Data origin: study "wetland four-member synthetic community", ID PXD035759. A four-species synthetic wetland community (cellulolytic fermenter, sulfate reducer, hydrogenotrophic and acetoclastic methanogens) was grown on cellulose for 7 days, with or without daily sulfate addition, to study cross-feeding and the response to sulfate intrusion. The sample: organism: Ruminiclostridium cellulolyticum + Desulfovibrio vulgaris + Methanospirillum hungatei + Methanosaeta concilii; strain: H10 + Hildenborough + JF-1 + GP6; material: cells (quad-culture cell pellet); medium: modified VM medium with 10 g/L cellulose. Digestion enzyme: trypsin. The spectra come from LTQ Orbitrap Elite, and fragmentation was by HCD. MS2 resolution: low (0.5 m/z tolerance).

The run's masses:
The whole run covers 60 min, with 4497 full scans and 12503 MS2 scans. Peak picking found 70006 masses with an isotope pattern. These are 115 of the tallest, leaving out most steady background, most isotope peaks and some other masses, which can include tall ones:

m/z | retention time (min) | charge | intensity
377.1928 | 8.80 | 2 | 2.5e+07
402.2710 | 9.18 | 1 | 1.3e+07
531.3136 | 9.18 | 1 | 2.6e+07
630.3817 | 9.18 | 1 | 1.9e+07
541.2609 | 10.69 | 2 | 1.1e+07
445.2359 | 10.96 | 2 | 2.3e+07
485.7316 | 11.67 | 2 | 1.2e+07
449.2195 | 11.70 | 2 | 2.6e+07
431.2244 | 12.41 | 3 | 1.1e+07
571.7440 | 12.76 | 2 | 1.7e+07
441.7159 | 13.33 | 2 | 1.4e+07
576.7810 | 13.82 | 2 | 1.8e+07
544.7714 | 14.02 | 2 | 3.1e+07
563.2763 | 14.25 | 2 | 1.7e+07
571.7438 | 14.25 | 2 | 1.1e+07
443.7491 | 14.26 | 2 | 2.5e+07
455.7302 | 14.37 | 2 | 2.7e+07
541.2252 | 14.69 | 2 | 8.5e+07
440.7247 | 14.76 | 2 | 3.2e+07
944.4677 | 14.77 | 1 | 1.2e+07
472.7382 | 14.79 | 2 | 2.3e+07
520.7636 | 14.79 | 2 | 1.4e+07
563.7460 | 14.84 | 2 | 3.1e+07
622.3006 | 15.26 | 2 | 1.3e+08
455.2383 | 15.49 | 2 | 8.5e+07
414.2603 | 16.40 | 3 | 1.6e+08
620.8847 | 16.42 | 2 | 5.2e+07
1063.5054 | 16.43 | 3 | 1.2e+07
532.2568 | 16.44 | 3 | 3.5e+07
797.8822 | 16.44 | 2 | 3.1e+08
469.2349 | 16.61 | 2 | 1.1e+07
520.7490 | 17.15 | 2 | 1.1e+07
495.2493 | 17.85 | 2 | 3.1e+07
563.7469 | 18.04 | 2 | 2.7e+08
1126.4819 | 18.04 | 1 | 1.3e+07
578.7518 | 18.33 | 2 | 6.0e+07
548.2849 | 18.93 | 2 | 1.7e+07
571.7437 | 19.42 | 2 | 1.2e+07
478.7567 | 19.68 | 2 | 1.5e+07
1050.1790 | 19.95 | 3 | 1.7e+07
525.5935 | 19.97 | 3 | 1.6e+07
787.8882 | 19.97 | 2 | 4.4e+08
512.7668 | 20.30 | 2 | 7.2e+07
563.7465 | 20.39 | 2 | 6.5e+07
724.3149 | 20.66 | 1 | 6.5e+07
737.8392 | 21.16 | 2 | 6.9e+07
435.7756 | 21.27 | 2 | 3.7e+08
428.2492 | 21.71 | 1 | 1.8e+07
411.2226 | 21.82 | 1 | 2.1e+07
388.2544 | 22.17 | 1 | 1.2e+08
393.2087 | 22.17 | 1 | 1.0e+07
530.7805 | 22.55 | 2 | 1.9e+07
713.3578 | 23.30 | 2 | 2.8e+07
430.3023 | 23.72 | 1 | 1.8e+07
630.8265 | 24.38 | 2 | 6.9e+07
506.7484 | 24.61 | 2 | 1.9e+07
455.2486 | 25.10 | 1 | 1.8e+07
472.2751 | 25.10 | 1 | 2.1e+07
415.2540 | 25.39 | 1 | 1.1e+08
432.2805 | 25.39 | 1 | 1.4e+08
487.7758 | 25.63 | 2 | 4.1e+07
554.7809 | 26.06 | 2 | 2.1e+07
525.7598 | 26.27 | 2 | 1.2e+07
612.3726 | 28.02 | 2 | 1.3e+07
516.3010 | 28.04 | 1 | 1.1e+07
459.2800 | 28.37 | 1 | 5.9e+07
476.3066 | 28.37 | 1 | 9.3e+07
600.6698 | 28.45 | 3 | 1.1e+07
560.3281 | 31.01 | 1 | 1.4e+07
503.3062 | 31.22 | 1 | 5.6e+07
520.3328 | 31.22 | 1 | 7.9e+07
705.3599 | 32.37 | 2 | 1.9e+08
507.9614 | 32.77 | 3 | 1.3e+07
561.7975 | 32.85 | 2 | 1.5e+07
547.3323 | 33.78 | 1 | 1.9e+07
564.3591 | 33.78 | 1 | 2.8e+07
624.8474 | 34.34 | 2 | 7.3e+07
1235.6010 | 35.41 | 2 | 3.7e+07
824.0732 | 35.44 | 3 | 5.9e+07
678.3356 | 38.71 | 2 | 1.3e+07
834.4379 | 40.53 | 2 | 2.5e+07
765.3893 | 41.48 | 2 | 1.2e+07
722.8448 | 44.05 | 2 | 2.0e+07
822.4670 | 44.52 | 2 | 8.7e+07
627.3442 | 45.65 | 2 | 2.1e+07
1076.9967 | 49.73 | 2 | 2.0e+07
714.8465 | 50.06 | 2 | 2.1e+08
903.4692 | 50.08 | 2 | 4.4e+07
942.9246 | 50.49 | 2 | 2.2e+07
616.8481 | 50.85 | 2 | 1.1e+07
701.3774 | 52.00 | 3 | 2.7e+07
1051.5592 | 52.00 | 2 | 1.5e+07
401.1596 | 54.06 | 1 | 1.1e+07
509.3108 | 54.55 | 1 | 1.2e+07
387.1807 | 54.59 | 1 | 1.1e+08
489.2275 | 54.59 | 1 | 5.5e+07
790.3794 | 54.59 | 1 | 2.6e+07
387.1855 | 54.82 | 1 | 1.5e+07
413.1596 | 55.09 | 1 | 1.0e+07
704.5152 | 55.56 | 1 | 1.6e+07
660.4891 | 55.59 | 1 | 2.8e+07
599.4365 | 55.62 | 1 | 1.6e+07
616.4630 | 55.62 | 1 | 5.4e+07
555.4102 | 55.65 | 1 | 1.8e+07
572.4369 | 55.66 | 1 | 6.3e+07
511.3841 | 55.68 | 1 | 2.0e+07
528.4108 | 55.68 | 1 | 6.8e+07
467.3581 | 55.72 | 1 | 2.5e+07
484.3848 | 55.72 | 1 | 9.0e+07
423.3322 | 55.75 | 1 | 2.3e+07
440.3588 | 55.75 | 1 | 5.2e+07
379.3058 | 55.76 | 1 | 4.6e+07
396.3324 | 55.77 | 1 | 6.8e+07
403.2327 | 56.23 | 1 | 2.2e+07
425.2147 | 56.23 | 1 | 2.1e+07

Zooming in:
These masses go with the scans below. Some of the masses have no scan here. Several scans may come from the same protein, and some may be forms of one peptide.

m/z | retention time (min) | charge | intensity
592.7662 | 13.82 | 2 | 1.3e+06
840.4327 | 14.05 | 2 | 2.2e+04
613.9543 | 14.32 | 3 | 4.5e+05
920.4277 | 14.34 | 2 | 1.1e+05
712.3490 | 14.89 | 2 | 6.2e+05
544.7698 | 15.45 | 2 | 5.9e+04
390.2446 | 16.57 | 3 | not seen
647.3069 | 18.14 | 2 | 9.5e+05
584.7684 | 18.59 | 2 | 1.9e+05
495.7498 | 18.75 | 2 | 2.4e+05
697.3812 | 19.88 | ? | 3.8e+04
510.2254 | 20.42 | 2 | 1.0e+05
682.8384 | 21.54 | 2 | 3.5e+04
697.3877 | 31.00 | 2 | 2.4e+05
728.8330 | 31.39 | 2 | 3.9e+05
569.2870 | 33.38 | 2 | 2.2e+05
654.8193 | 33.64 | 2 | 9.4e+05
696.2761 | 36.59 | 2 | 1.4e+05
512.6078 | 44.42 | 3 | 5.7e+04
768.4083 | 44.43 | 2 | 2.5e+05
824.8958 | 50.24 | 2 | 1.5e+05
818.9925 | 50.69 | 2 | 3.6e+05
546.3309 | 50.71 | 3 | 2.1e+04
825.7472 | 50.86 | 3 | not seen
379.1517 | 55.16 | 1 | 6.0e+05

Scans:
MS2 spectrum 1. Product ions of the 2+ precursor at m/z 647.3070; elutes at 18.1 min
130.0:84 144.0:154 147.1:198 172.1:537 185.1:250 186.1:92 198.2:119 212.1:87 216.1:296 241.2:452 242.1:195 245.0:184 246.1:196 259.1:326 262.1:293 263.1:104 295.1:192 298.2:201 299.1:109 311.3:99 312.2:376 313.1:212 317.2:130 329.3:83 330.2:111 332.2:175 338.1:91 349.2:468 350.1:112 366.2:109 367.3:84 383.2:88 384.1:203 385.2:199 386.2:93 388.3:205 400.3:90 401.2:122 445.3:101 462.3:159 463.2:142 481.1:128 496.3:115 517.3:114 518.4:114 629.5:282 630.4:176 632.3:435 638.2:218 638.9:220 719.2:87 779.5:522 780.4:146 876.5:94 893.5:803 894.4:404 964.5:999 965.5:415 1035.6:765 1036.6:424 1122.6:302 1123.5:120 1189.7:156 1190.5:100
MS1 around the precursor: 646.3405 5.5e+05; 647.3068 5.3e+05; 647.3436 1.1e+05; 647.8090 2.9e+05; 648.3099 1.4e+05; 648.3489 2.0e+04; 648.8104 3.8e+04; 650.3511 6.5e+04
Assignments:
ion	m/z
y1-NH3	130.0
a2	144.0
y1	147.1
b2	172.1
b3-H2O	241.2
y2	246.1
b3	259.1
b4-H2O	312.2
y3	317.2
b4	330.2
b5-H2O	383.2
b5-NH3	384.1
y4	388.3
b5	401.2
y5	517.3
y10++	518.4
y6	632.3
parent-H2O++	638.2
y7	779.5
y7 M+1	780.4
y8-NH3	876.5
y8	893.5
y8 M+1	894.4
y9	964.5
y9 M+1	965.5
y10	1035.6
y10 M+1	1036.6
y11	1122.6
y11 M+1	1123.5
Match: NGSAANFDEAAVK (prob. 0.99)
Source protein: Arginine biosynthesis bifunctional protein ArgJ (argJ, B8I410)

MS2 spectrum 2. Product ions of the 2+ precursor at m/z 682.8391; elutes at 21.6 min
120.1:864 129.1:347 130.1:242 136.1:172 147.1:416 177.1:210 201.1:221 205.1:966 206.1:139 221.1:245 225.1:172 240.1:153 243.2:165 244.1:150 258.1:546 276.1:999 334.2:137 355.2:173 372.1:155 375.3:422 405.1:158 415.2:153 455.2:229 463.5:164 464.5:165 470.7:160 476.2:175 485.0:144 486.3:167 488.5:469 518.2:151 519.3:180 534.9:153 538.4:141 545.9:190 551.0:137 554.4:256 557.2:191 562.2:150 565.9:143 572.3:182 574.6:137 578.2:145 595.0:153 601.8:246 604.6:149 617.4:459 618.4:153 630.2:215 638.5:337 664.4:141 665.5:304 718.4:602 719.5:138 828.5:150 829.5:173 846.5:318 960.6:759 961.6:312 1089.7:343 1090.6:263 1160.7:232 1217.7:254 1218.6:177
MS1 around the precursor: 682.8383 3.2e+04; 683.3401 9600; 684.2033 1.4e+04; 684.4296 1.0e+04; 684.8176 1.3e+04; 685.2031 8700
Assignments:
ion	m/z
y1-H2O	129.1
y1	147.1
a2	177.1
b2	205.1
y2 or b3	276.1
y3	375.3
b4	405.1
y4	488.5
b5	519.3
y5	617.4
y5 M+1	618.4
b6-NH3	630.2
y6	718.4
y6 M+1	719.5
y7-H2O	828.5
y7-NH3	829.5
y7	846.5
y8	960.6
y8 M+1	961.6
y9	1089.7
y9 M+1	1090.6
y10	1160.7
y11	1217.7
Match: FGAENQTELVEK (prob. 0.99)
Source protein: Thioredoxin reductase (trxB, F4BSY4, Methanothrix soehngenii)

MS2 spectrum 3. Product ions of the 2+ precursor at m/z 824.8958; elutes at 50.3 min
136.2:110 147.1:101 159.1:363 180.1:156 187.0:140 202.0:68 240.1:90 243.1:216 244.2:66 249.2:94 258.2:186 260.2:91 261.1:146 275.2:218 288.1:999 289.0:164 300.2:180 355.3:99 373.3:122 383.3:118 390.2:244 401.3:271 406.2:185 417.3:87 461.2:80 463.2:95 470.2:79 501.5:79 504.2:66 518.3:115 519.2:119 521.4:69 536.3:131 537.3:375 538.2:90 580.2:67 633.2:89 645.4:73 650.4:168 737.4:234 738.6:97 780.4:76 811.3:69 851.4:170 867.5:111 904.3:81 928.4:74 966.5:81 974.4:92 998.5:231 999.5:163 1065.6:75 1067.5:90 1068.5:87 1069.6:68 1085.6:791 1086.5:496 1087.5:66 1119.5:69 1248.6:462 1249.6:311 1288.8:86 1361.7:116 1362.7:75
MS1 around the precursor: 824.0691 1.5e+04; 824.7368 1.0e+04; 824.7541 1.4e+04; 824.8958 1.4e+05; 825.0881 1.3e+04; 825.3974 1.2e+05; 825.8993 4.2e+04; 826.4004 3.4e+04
Assignments: no assignments
Match: not identified

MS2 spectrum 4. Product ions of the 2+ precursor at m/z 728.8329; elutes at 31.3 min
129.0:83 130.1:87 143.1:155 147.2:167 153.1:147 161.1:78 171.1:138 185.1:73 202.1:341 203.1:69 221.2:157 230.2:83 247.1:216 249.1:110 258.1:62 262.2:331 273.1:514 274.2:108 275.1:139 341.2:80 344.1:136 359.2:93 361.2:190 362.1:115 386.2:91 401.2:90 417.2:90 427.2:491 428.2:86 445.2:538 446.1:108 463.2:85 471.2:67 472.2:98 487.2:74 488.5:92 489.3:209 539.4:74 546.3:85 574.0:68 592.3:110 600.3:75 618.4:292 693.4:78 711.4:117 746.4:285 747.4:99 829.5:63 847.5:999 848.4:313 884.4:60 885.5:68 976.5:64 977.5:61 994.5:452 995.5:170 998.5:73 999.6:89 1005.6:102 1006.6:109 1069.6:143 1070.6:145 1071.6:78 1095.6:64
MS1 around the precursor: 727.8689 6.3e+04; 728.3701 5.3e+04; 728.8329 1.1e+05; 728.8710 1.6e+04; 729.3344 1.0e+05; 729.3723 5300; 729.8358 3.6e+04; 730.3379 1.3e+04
Assignments: no assignments
Match: unassigned

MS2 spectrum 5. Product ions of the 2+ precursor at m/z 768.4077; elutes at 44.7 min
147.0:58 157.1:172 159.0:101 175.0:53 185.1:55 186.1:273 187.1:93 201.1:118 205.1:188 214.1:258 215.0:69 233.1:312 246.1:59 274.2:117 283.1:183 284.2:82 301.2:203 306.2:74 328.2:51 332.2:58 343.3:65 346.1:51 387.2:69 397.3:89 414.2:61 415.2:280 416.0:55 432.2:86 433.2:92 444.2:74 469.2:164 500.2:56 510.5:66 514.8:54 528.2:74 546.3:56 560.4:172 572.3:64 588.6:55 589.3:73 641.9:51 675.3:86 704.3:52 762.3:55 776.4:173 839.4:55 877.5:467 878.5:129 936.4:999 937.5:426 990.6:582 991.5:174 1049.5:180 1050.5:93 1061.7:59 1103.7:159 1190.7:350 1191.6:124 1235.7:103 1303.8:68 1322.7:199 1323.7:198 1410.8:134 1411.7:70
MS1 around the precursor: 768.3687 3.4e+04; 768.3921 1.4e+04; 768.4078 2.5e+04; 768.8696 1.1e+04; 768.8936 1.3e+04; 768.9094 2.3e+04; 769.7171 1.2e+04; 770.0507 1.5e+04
Assignments:
ion	m/z
y1-H2O	157.1
y1	175.0
a2	205.1
b2	233.1
b3-H2O	328.2
b3	346.1
b4-H2O	415.2
b4-H2O M+1	416.0
b4	433.2
b5-H2O	528.2
b5	546.3
y5	560.4
y6	675.3
y7	776.4
y8	877.5
y8 M+1	878.5
y9	990.6
y9 M+1	991.5
y10	1103.7
y11	1190.7
y11 M+1	1191.6
y12	1303.8
Match: TMISIITTDANISR (prob. 0.99)
Source protein: Arginine biosynthesis bifunctional protein ArgJ (argJ, B8I410)

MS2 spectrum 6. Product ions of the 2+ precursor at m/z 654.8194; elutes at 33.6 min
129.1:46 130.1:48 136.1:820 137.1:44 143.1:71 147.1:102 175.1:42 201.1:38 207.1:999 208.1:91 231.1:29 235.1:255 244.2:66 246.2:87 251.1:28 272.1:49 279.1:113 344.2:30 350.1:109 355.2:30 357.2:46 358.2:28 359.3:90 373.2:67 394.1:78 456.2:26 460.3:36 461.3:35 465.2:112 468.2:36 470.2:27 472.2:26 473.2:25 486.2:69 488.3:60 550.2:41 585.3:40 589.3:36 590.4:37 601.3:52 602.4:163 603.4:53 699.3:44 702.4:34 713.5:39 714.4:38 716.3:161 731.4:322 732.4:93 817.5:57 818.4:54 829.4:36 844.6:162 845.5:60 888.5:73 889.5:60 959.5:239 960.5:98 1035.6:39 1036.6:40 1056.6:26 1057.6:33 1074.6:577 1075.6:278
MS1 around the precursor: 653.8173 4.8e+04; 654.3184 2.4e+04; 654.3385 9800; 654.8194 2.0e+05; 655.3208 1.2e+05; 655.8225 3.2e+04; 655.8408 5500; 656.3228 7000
Assignments:
ion	m/z
y1-H2O	129.1
y1-NH3	130.1
immonium Y	136.1
y1	147.1
a2	207.1
b2	235.1
y2	246.2
b3	350.1
y3	359.3
b4	465.2
y4	488.3
y5-NH3	585.3
y5	602.4
y5 M+1	603.4
y6-H2O	713.5
y6	731.4
y6 M+1	732.4
y7	844.6
y7 M+1	845.5
y8	959.5
y8 M+1	960.5
y9-H2O	1056.6
y9-NH3	1057.6
y9	1074.6
y9 M+1	1075.6
Match: AYDDIENEIVK (prob. 0.99)
Source protein: Sulfatase (Ccel_3207, B8I0U1)

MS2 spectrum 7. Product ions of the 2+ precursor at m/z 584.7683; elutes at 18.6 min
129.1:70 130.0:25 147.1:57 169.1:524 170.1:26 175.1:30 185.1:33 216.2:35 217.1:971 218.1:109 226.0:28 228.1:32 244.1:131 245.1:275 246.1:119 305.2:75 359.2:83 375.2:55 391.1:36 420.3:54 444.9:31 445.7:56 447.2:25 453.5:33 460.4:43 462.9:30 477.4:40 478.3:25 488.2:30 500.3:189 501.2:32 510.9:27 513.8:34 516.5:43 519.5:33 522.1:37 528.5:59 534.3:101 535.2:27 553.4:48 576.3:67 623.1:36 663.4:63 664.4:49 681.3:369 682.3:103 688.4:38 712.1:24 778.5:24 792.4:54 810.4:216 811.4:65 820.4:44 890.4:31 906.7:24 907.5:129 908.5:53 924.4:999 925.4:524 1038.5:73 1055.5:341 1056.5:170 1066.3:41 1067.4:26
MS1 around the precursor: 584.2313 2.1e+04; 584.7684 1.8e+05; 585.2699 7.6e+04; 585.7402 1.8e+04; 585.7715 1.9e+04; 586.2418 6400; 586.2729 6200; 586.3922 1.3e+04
Assignments:
ion	m/z
y1-H2O	129.1
y1	147.1
a2	217.1
y2	218.1
b2	245.1
y3	305.2
b3	359.2
y4	420.3
y8++	462.9
b4	488.2
y5	534.3
y5 M+1	535.2
y6-H2O	663.4
y6	681.3
y6 M+1	682.3
y7-H2O	792.4
y7	810.4
y7 M+1	811.4
y8-NH3	907.5
y8-NH3 M+1	908.5
y8	924.4
y8 M+1	925.4
y9-NH3	1038.5
y9	1055.5
y9 M+1	1056.5
Match: IMNEFNDSAK (prob. 0.99)
Source protein: Methyl-accepting chemotaxis sensory transducer (Ccel_0496, B8I6I6)

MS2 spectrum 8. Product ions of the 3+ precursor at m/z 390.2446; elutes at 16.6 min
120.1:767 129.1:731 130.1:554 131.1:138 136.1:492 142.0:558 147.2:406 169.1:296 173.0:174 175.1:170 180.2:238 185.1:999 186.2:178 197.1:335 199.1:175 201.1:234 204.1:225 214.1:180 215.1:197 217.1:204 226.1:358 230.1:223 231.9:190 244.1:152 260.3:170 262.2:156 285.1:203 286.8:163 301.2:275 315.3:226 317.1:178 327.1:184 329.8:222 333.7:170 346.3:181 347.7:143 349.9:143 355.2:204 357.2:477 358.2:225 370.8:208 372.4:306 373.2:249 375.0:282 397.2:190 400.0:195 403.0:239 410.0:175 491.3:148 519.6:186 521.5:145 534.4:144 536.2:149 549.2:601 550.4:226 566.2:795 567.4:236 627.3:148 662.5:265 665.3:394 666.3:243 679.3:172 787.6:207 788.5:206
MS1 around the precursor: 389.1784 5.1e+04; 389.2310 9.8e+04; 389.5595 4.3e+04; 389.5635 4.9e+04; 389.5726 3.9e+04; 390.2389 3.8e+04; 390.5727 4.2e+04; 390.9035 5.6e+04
Assignments: no assignments
Match: unknown

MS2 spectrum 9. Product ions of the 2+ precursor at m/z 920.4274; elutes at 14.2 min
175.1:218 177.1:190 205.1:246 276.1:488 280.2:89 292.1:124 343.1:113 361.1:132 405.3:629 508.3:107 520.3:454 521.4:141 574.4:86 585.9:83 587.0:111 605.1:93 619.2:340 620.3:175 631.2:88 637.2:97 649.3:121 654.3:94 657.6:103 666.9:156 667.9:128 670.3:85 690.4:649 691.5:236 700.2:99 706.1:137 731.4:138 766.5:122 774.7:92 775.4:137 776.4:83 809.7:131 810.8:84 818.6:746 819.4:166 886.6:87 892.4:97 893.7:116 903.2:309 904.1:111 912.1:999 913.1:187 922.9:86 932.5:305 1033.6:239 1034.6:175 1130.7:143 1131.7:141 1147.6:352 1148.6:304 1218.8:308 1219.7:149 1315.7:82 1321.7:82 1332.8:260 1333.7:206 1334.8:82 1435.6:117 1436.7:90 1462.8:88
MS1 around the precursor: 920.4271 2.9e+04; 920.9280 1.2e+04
Assignments:
ion	m/z
y1	175.1
a2	177.1
b2	205.1
y2	276.1
b3	292.1
b4-H2O	361.1
y3	405.3
b5	508.3
y4	520.3
y4 M+1	521.4
y10++	574.4
y5	619.2
y5 M+1	620.3
y12++	666.9
y6	690.4
y6 M+1	691.5
y13++	731.4
y7 or y15++	818.6
y8	932.5
y9	1033.6
y9 M+1	1034.6
y10	1147.6
y10 M+1	1148.6
y11	1218.8
y11 M+1	1219.7
y12-NH3	1315.7
y12	1332.8
y12 M+1	1333.7
b14	1435.6
b14 M+1	1436.7
Match: GFSSENANTNKAVDETR (prob. 0.99)
Source protein: SpoIID/LytB domain protein (Ccel_0527, B8I6L7)

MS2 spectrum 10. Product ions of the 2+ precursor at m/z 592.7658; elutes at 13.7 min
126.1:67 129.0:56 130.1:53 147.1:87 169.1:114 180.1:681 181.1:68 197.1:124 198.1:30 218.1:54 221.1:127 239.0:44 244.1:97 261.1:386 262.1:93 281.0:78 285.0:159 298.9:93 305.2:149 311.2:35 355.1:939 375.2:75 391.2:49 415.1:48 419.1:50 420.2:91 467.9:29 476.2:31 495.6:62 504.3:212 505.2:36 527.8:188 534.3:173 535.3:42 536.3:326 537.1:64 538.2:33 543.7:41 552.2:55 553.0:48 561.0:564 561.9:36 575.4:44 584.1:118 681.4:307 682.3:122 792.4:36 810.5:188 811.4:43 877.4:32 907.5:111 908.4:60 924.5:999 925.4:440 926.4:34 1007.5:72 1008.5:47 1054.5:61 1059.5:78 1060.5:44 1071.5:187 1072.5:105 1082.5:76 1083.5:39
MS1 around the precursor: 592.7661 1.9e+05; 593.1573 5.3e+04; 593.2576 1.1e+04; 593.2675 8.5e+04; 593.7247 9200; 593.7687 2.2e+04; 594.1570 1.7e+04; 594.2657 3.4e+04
Against scan 7, this peptide measures about 16.00 Da heavier. The peaks in common include scan 7's y1, y2, y3, y4, y5, y6, y7 and y8. Shifted by that mass: scan 7's b2 to 261.1, b3 to 375.2, b4 to 504.3, y9 to 1071.5.
Assignments:
ion	m/z
y1	147.1
y2	218.1
b2	261.1
y3	305.2
b3	375.2
y4	420.2
a4	476.2
b4	504.3
b4 M+1	505.2
y5	534.3
y5 M+1	535.3
y9++	536.3
parent-H2O++	584.1
y6	681.4
y6 M+1	682.3
y7-H2O	792.4
y7	810.5
y7 M+1	811.4
y8-NH3	907.5
y8-NH3 M+1	908.4
y8	924.5
y8 M+1	925.4
y9-NH3	1054.5
y9	1071.5
y9 M+1	1072.5
Match: IM(ox)NEFNDSAK (prob. 0.99)
Source protein: Methyl-accepting chemotaxis sensory transducer (Ccel_0496, B8I6I6)

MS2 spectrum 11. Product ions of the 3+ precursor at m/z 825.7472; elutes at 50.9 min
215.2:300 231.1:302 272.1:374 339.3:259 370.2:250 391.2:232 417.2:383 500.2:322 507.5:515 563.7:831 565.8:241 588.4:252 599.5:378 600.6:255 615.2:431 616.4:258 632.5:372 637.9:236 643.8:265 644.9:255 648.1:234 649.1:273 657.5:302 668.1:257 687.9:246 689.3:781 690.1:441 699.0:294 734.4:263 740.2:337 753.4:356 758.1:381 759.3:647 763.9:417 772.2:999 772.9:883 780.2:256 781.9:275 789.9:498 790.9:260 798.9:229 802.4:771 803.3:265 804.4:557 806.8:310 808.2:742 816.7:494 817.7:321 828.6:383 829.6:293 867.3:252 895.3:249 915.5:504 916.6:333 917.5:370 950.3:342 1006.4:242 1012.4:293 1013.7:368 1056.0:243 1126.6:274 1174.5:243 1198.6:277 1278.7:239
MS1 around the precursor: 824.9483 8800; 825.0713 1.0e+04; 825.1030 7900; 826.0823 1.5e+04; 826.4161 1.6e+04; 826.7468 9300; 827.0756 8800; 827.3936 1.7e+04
Assignments:
ion	m/z
y2	272.1
b10++	507.5
b11++	563.7
y5	588.4
b12++	599.5
y6	689.3
y6 M+1	690.1
y7	802.4
y7 M+1	803.3
y8	915.5
y8 M+1	916.6
y17++	917.5
b11	1126.6
y11	1278.7
Match: RPAMGEISGNIADFTIITSDNPR (prob. 0.90)
Source protein: UDP-N-acetylmuramoyl-L-alanyl-D-glutamate--2,6-diaminopimelate ligase (murE, B8I6G9)

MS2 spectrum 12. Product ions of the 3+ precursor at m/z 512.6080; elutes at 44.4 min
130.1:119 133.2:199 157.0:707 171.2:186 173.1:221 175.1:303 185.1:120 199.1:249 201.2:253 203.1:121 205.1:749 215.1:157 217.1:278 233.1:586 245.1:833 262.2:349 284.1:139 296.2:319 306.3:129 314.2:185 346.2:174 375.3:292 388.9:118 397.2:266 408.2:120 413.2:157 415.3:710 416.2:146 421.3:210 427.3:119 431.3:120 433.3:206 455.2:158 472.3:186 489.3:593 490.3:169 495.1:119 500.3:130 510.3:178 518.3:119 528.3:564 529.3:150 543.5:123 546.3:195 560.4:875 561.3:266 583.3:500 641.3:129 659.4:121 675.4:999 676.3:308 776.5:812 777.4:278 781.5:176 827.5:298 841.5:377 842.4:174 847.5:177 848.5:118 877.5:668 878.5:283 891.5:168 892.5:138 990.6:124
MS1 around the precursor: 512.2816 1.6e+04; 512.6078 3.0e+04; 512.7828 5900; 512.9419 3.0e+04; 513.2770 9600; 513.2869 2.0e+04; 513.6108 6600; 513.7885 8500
The same neutral mass as scan 5, in a different charge state and at about the same time. The peaks in common include scan 5's b4, b5, y1, y5, y6, y7, y8 and y9.
Assignments:
ion	m/z
y1-H2O	157.0
y1	175.1
a2	205.1
b2-H2O	215.1
b2	233.1
y4++ or y2-NH3	245.1
y2	262.2
b3	346.2
y3	375.3
y7++	388.9
b4-H2O	415.3
b4-H2O M+1	416.2
b8++	431.3
b4	433.3
y4-NH3	472.3
y4	489.3
y4 M+1	490.3
b5-H2O	528.3
b5-H2O M+1	529.3
b5	546.3
y5	560.4
y5 M+1	561.3
b6	659.4
y6	675.4
y6 M+1	676.3
y7	776.5
y7 M+1	777.4
y8	877.5
y8 M+1	878.5
y9	990.6
Match: TMISIITTDANISR (prob. 0.99)
Source protein: Arginine biosynthesis bifunctional protein ArgJ (argJ, B8I410)

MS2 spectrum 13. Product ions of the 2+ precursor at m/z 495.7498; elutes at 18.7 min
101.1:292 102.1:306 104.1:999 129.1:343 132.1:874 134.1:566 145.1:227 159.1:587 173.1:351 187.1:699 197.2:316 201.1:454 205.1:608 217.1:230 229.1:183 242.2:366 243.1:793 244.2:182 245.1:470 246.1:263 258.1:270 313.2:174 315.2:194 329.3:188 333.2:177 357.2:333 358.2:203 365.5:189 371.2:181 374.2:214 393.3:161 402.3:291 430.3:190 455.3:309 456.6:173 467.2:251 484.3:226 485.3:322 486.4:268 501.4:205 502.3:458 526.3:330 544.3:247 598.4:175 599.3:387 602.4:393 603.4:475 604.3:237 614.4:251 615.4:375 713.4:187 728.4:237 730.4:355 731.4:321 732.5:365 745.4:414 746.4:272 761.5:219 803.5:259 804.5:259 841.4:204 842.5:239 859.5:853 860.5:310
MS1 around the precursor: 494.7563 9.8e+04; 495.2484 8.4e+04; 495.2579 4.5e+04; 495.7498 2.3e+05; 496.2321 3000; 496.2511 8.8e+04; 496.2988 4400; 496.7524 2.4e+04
Assignments:
ion	m/z
y1	132.1
b2-NH3	229.1
b2	246.1
b3-NH3	357.2
b3	374.2
y7++ or b7++	430.3
b4-H2O	484.3
b4	502.3
b5-NH3	598.4
b5	615.4
b6-NH3	713.4
b6	730.4
y6	745.4
b7-H2O	841.4
b7-NH3 or y7-NH3	842.5
y7	859.5
y7 M+1	860.5
Match: MNKQIDEI (prob. 0.99)
Source protein: Gamma-glutamyl phosphate reductase (proA, B8I6T0)

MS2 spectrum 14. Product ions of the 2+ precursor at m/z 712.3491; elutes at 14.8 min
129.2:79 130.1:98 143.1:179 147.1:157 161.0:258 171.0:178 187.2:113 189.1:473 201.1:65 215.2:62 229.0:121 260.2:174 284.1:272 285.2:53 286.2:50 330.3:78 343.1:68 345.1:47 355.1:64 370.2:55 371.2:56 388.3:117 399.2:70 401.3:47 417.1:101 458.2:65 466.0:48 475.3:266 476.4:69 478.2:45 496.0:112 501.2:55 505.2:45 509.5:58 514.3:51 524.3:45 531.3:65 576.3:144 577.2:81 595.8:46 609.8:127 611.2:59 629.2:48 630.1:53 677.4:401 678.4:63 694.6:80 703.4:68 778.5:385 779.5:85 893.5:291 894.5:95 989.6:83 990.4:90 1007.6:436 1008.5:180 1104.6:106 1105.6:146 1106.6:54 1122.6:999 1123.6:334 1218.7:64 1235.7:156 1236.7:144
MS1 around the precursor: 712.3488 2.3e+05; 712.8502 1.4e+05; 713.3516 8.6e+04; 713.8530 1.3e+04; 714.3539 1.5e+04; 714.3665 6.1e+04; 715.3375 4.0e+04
Assignments:
ion	m/z
y1-H2O	129.2
y1-NH3	130.1
y1	147.1
a2	161.0
b2-H2O	171.0
b2	189.1
y2	260.2
b3-H2O	284.1
y6-H2O++	330.3
y3-H2O	370.2
y3-NH3	371.2
y3	388.3
b4-H2O	399.2
b4	417.1
y4-NH3	458.2
y4	475.3
y4 M+1	476.4
b5-NH3	514.3
b5	531.3
y5	576.3
b6-NH3	629.2
y6	677.4
y6 M+1	678.4
parent-H2O++	703.4
y7	778.5
y7 M+1	779.5
y8	893.5
y8 M+1	894.5
y9-NH3	990.4
y9	1007.6
y9 M+1	1008.5
y10-H2O	1104.6
y10-NH3	1105.6
y10-NH3 M+1	1106.6
y10	1122.6
y10 M+1	1123.6
y11-NH3	1218.7
y11	1235.7
y11 M+1	1236.7
Match: STIDNDTTTSQIK (prob. 0.99)
Source protein: cellulase (Ccel_1245, B8I0M6)

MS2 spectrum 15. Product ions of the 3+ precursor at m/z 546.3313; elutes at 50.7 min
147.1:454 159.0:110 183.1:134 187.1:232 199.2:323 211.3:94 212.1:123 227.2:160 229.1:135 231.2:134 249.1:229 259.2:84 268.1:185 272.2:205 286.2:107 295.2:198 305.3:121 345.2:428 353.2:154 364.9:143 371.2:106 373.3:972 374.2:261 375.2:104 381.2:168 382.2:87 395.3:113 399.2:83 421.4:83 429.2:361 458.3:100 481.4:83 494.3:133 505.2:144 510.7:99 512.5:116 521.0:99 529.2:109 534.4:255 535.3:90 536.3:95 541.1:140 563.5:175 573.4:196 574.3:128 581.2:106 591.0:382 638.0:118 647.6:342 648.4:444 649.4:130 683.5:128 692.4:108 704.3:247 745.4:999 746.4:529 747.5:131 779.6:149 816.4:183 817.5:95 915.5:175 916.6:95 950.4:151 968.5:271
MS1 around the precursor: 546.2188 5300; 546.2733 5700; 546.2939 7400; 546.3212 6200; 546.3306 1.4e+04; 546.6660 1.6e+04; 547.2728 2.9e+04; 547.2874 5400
Assignments:
ion	m/z
a2	199.2
b2	227.2
y2	272.2
y3	371.2
y6++	373.3
b4-H2O	395.3
y8++	458.3
b5-H2O	494.3
b5	512.5
y4	534.4
y4 M+1	535.3
y10++	563.5
y5	648.4
y5 M+1	649.4
b13++	683.5
y6	745.4
y6 M+1	746.4
b8	779.6
y8	915.5
y8 M+1	916.6
Match: LISVVPIGIPNYVPR (prob. 0.99)
Source protein: Nitroreductase (Ccel_3427, B8I1T0)

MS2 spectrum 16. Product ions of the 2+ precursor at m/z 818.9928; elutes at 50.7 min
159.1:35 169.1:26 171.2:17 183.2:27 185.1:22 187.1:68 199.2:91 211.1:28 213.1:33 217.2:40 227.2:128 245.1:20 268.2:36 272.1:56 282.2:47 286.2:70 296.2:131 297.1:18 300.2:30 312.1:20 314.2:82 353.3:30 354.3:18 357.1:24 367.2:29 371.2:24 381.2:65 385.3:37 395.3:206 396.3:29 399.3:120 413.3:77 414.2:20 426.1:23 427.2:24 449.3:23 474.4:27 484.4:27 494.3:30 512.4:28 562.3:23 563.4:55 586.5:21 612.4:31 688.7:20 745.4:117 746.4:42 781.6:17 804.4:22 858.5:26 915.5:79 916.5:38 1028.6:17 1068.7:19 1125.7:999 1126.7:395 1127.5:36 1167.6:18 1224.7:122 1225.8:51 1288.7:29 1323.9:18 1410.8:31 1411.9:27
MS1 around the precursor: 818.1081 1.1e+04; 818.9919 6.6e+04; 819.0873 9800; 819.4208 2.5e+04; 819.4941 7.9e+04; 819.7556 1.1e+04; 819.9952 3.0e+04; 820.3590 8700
The same neutral mass as scan 15, at another charge and at about the same time. Recurring here: scan 15's b2, b5, y2, y3, y6, y8 and y10++.
Assignments:
ion	m/z
a2	199.2
b2	227.2
y2	272.1
a3	286.2
b3-H2O	296.2
b3	314.2
y3-H2O	353.3
y3	371.2
a4	385.3
b4-H2O	395.3
b4	413.3
b4 M+1	414.2
a5	484.4
b5	512.4
y10++	563.4
y6	745.4
y6 M+1	746.4
y7	858.5
y8	915.5
y8 M+1	916.5
y9	1028.6
y10	1125.7
y10 M+1	1126.7
y11	1224.7
y11 M+1	1225.8
y13	1410.8
y13 M+1	1411.9
Match: LISVVPIGIPNYVPR (prob. 0.99)
Source protein: Nitroreductase (Ccel_3427, B8I1T0)

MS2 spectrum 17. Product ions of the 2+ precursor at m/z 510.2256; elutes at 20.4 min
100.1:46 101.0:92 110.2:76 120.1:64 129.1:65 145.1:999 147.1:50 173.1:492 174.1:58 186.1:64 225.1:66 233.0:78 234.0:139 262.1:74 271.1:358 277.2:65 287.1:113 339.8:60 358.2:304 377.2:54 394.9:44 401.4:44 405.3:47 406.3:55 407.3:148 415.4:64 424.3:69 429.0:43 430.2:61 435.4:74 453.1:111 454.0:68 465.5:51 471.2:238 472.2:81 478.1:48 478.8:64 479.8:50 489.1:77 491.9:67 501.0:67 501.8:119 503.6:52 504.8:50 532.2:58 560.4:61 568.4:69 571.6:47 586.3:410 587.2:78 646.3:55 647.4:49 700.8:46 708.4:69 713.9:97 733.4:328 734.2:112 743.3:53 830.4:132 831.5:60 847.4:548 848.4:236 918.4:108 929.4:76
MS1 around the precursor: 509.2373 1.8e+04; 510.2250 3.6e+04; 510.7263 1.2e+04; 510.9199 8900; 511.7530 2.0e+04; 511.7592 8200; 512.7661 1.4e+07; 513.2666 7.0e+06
Assignments:
ion	m/z
immonium H	110.2
immonium F	120.1
a2	145.1
b2	173.1
y2	271.1
b3	287.1
y3	358.2
a4	406.3
y7++	424.3
y4	471.2
y4 M+1	472.2
b5-NH3	532.2
y5	586.3
y5 M+1	587.2
y6	733.4
y6 M+1	734.2
y7-NH3	830.4
y7-NH3 M+1	831.5
y7	847.4
y7 M+1	848.4
y8	918.4
Match: TANFDLSHD (prob. 0.99)
Source protein: Methyl-accepting chemotaxis sensory transducer (Ccel_0496, B8I6I6)

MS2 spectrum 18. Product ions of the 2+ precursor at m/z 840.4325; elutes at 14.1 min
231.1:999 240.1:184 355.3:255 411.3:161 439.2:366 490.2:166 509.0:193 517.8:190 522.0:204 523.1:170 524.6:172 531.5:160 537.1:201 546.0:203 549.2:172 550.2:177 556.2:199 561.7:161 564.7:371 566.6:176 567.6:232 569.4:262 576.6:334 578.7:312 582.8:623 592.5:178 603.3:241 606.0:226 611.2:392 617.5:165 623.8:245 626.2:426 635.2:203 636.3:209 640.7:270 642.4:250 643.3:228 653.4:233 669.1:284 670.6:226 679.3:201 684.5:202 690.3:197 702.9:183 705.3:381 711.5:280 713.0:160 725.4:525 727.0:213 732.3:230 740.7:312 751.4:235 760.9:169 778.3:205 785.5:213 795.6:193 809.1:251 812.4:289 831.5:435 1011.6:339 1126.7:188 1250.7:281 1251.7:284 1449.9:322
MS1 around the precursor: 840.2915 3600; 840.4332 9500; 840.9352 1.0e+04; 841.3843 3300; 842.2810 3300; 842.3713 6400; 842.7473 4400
Assignments: no assignments
Match: unknown

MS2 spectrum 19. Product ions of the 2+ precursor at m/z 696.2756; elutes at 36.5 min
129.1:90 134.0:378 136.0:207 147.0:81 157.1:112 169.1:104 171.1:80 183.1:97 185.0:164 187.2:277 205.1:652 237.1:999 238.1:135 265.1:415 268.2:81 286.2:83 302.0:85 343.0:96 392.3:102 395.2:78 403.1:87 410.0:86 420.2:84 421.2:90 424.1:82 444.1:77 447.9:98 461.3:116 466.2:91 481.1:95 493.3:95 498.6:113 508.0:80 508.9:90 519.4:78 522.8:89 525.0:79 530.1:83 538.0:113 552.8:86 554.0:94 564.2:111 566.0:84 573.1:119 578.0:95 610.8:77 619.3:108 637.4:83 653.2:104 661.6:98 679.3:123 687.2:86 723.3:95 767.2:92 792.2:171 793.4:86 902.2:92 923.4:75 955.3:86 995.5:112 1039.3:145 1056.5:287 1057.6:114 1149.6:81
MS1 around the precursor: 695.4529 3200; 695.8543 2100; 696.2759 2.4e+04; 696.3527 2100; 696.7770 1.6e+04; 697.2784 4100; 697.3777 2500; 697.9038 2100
Assignments: no assignments
Match: not identified

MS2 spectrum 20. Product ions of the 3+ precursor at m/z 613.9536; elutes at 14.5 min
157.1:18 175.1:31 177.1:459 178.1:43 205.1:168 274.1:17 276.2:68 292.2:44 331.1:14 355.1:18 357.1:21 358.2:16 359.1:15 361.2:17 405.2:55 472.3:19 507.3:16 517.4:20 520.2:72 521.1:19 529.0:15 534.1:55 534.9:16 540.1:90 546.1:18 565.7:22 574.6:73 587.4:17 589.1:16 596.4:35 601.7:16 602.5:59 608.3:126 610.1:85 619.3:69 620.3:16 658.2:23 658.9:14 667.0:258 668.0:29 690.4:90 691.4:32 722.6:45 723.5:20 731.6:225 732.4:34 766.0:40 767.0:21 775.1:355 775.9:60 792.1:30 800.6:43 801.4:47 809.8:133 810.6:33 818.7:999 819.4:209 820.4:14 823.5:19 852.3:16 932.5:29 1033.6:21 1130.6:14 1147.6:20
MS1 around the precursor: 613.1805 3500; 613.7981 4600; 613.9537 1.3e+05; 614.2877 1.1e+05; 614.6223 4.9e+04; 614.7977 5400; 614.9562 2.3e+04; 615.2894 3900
Same neutral mass as scan 9, at another charge and at about the same time. Shared peaks include that scan's y5, y6, y8, y9, y10, y10++, y12++ and y13++.
Assignments:
ion	m/z
y1	175.1
a2	177.1
b2	205.1
y2	276.2
b3	292.2
y3	405.2
y4	520.2
y4 M+1	521.1
y15-H2O+++	540.1
y10++	574.6
parent-H2O+++	608.3
y11++	610.1
y5	619.3
y5 M+1	620.3
y12++	667.0
y6	690.4
y6 M+1	691.4
y13++	731.6
y14-H2O++	766.0
y14++	775.1
y7-NH3	801.4
y15-NH3++ or y15-H2O++	809.8
y15++	818.7
y8	932.5
y9	1033.6
y10	1147.6
Match: GFSSENANTNKAVDETR (prob. 0.99)
Source protein: SpoIID/LytB domain protein (Ccel_0527, B8I6L7)

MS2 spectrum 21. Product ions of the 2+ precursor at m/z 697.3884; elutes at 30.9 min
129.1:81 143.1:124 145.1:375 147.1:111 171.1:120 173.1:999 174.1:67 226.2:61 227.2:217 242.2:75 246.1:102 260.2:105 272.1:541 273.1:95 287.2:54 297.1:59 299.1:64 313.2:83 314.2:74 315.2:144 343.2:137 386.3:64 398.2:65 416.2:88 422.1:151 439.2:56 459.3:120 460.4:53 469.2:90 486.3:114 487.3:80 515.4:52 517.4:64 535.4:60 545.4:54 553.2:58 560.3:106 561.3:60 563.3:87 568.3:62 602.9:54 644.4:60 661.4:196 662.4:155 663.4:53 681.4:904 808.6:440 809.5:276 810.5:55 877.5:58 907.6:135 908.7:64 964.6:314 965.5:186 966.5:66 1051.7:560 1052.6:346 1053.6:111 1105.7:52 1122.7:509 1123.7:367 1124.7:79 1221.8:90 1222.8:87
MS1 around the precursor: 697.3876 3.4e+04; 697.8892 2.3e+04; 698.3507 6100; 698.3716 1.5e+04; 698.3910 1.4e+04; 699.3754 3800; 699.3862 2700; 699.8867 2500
Assignments:
ion	m/z
y1-H2O	129.1
a2	145.1
y1	147.1
b2	173.1
y2	246.1
b3	272.1
a4	315.2
b4	343.2
y4	459.3
b6-H2O	469.2
b6	487.3
y10-H2O++	517.4
y5	560.3
b7-H2O	568.3
y6-NH3	644.4
y6	661.4
y7	808.6
y7 M+1	809.5
y8	907.6
y8 M+1	908.7
y9	964.6
y9 M+1	965.5
y10	1051.7
y10 M+1	1052.6
y11-NH3	1105.7
y11	1122.7
y11 M+1	1123.7
y12	1221.8
y12 M+1	1222.8
Match: TAVASGVFTTNVVK (prob. 0.99)
Source protein: Arginine biosynthesis bifunctional protein ArgJ (argJ, B8I410)

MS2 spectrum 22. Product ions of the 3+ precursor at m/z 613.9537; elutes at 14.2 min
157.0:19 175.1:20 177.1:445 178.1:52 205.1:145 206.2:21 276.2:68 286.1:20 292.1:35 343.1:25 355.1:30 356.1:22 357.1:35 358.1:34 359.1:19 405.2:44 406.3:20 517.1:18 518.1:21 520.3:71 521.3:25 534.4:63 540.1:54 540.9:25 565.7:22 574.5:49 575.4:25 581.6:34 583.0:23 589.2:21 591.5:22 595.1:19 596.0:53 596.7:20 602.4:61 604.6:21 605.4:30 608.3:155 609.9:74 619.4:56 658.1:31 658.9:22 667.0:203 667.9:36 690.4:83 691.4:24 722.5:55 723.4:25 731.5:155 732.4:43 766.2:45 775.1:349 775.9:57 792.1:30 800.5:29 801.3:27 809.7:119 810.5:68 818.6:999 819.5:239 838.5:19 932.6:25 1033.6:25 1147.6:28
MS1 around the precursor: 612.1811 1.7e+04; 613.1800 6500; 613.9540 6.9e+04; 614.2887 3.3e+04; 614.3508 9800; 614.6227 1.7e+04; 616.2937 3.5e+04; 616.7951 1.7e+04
The same precursor as scan 20 and at about the same time. Shared peaks include scan 20's y9, y10, y10++, y11++, y12++, y13++, y14++ and y15++.
Assignments:
ion	m/z
y1	175.1
a2	177.1
b2	205.1
y2	276.2
b3	292.1
y3	405.2
y4	520.3
y4 M+1	521.3
y10++	574.5
parent-H2O+++	608.3
y11++	609.9
y5	619.4
y12++	667.0
y6	690.4
y6 M+1	691.4
y13++	731.5
y14++	775.1
y7-H2O	800.5
y15-H2O++	809.7
y15++	818.6
y8	932.6
y9	1033.6
y10	1147.6
Match: GFSSENANTNKAVDETR (prob. 0.99)
Source protein: SpoIID/LytB domain protein (Ccel_0527, B8I6L7)

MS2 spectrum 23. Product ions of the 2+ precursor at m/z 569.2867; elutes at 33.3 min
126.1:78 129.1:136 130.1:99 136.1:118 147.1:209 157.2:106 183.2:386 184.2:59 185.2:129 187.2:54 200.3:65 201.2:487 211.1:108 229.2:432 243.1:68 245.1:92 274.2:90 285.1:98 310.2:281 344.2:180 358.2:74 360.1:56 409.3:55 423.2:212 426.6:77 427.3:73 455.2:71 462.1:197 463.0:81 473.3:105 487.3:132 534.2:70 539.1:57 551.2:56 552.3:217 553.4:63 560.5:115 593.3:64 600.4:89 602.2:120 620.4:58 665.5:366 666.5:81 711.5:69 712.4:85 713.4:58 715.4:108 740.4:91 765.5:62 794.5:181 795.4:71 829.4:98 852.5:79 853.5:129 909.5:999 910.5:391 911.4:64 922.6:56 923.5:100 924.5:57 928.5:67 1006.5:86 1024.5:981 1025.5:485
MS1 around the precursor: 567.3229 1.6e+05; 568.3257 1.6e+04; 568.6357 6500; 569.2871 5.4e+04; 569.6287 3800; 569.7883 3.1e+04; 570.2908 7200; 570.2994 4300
Assignments:
ion	m/z
y1-H2O	129.1
immonium Y	136.1
y1	147.1
a2	201.2
b2-H2O	211.1
b2	229.2
y2	310.2
b3	344.2
y3	423.2
b4	473.3
y4-H2O	534.2
y4	552.3
y4 M+1	553.4
parent-H2O++	560.5
y5	665.5
y5 M+1	666.5
b6	715.4
y6	794.5
y6 M+1	795.4
y7	909.5
y7 M+1	910.5
y8-H2O	1006.5
y8	1024.5
y8 M+1	1025.5
Match: LDDELELYK (prob. 0.99)
Source protein: Gamma-glutamyl phosphate reductase (proA, B8I6T0)

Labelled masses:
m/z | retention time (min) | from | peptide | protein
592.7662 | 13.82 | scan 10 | IM(ox)NEFNDSAK | Methyl-accepting chemotaxis sensory transducer (B8I6I6)
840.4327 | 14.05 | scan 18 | unknown | -
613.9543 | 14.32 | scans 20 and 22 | GFSSENANTNKAVDETR | SpoIID/LytB domain protein (B8I6L7)
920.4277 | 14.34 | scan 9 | GFSSENANTNKAVDETR | SpoIID/LytB domain protein (B8I6L7)
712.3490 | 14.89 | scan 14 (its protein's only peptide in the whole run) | STIDNDTTTSQIK | cellulase (B8I0M6) (rests on one peptide)
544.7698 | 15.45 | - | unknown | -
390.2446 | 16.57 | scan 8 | unknown | -
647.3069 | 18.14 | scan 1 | NGSAANFDEAAVK | argJ
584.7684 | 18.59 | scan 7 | IMNEFNDSAK | Methyl-accepting chemotaxis sensory transducer (B8I6I6)
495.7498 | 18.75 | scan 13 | MNKQIDEI | proA
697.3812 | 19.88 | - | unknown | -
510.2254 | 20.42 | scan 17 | TANFDLSHD | Methyl-accepting chemotaxis sensory transducer (B8I6I6)
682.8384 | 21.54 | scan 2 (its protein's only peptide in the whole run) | FGAENQTELVEK | trxB (rests on one peptide)
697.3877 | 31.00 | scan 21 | TAVASGVFTTNVVK | argJ
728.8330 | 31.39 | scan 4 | unknown | -
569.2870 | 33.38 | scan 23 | LDDELELYK | proA
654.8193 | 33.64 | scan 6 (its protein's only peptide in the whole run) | AYDDIENEIVK | Sulfatase (B8I0U1) (rests on one peptide)
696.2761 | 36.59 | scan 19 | unknown | -
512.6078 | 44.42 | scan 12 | TMISIITTDANISR | argJ
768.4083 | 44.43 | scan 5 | TMISIITTDANISR | argJ
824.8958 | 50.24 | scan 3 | unknown | -
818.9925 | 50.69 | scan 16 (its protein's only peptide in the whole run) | LISVVPIGIPNYVPR | Nitroreductase (B8I1T0) (rests on one peptide)
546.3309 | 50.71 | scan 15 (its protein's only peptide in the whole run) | LISVVPIGIPNYVPR | Nitroreductase (B8I1T0) (rests on one peptide)
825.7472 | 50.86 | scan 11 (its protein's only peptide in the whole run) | RPAMGEISGNIADFTIITSDNPR | murE (rests on one peptide)
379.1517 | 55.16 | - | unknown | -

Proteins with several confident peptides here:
- Scans 1, 5, 12 and 21: 3 peptides of Arginine biosynthesis bifunctional protein ArgJ (argJ, B8I410). These scans cover residues 39-52, 187-200 and 347-359 of its 400 residues.
- Scans 7, 10 and 17: 2 peptides of Methyl-accepting chemotaxis sensory transducer (Ccel_0496, B8I6I6). These scans cover residues 68-76 and 338-347 of its 414 residues.
- Scans 13 and 23: 2 peptides of Gamma-glutamyl phosphate reductase (proA, B8I6T0). These scans cover residues 100-108 and 425-432 of its 432 residues.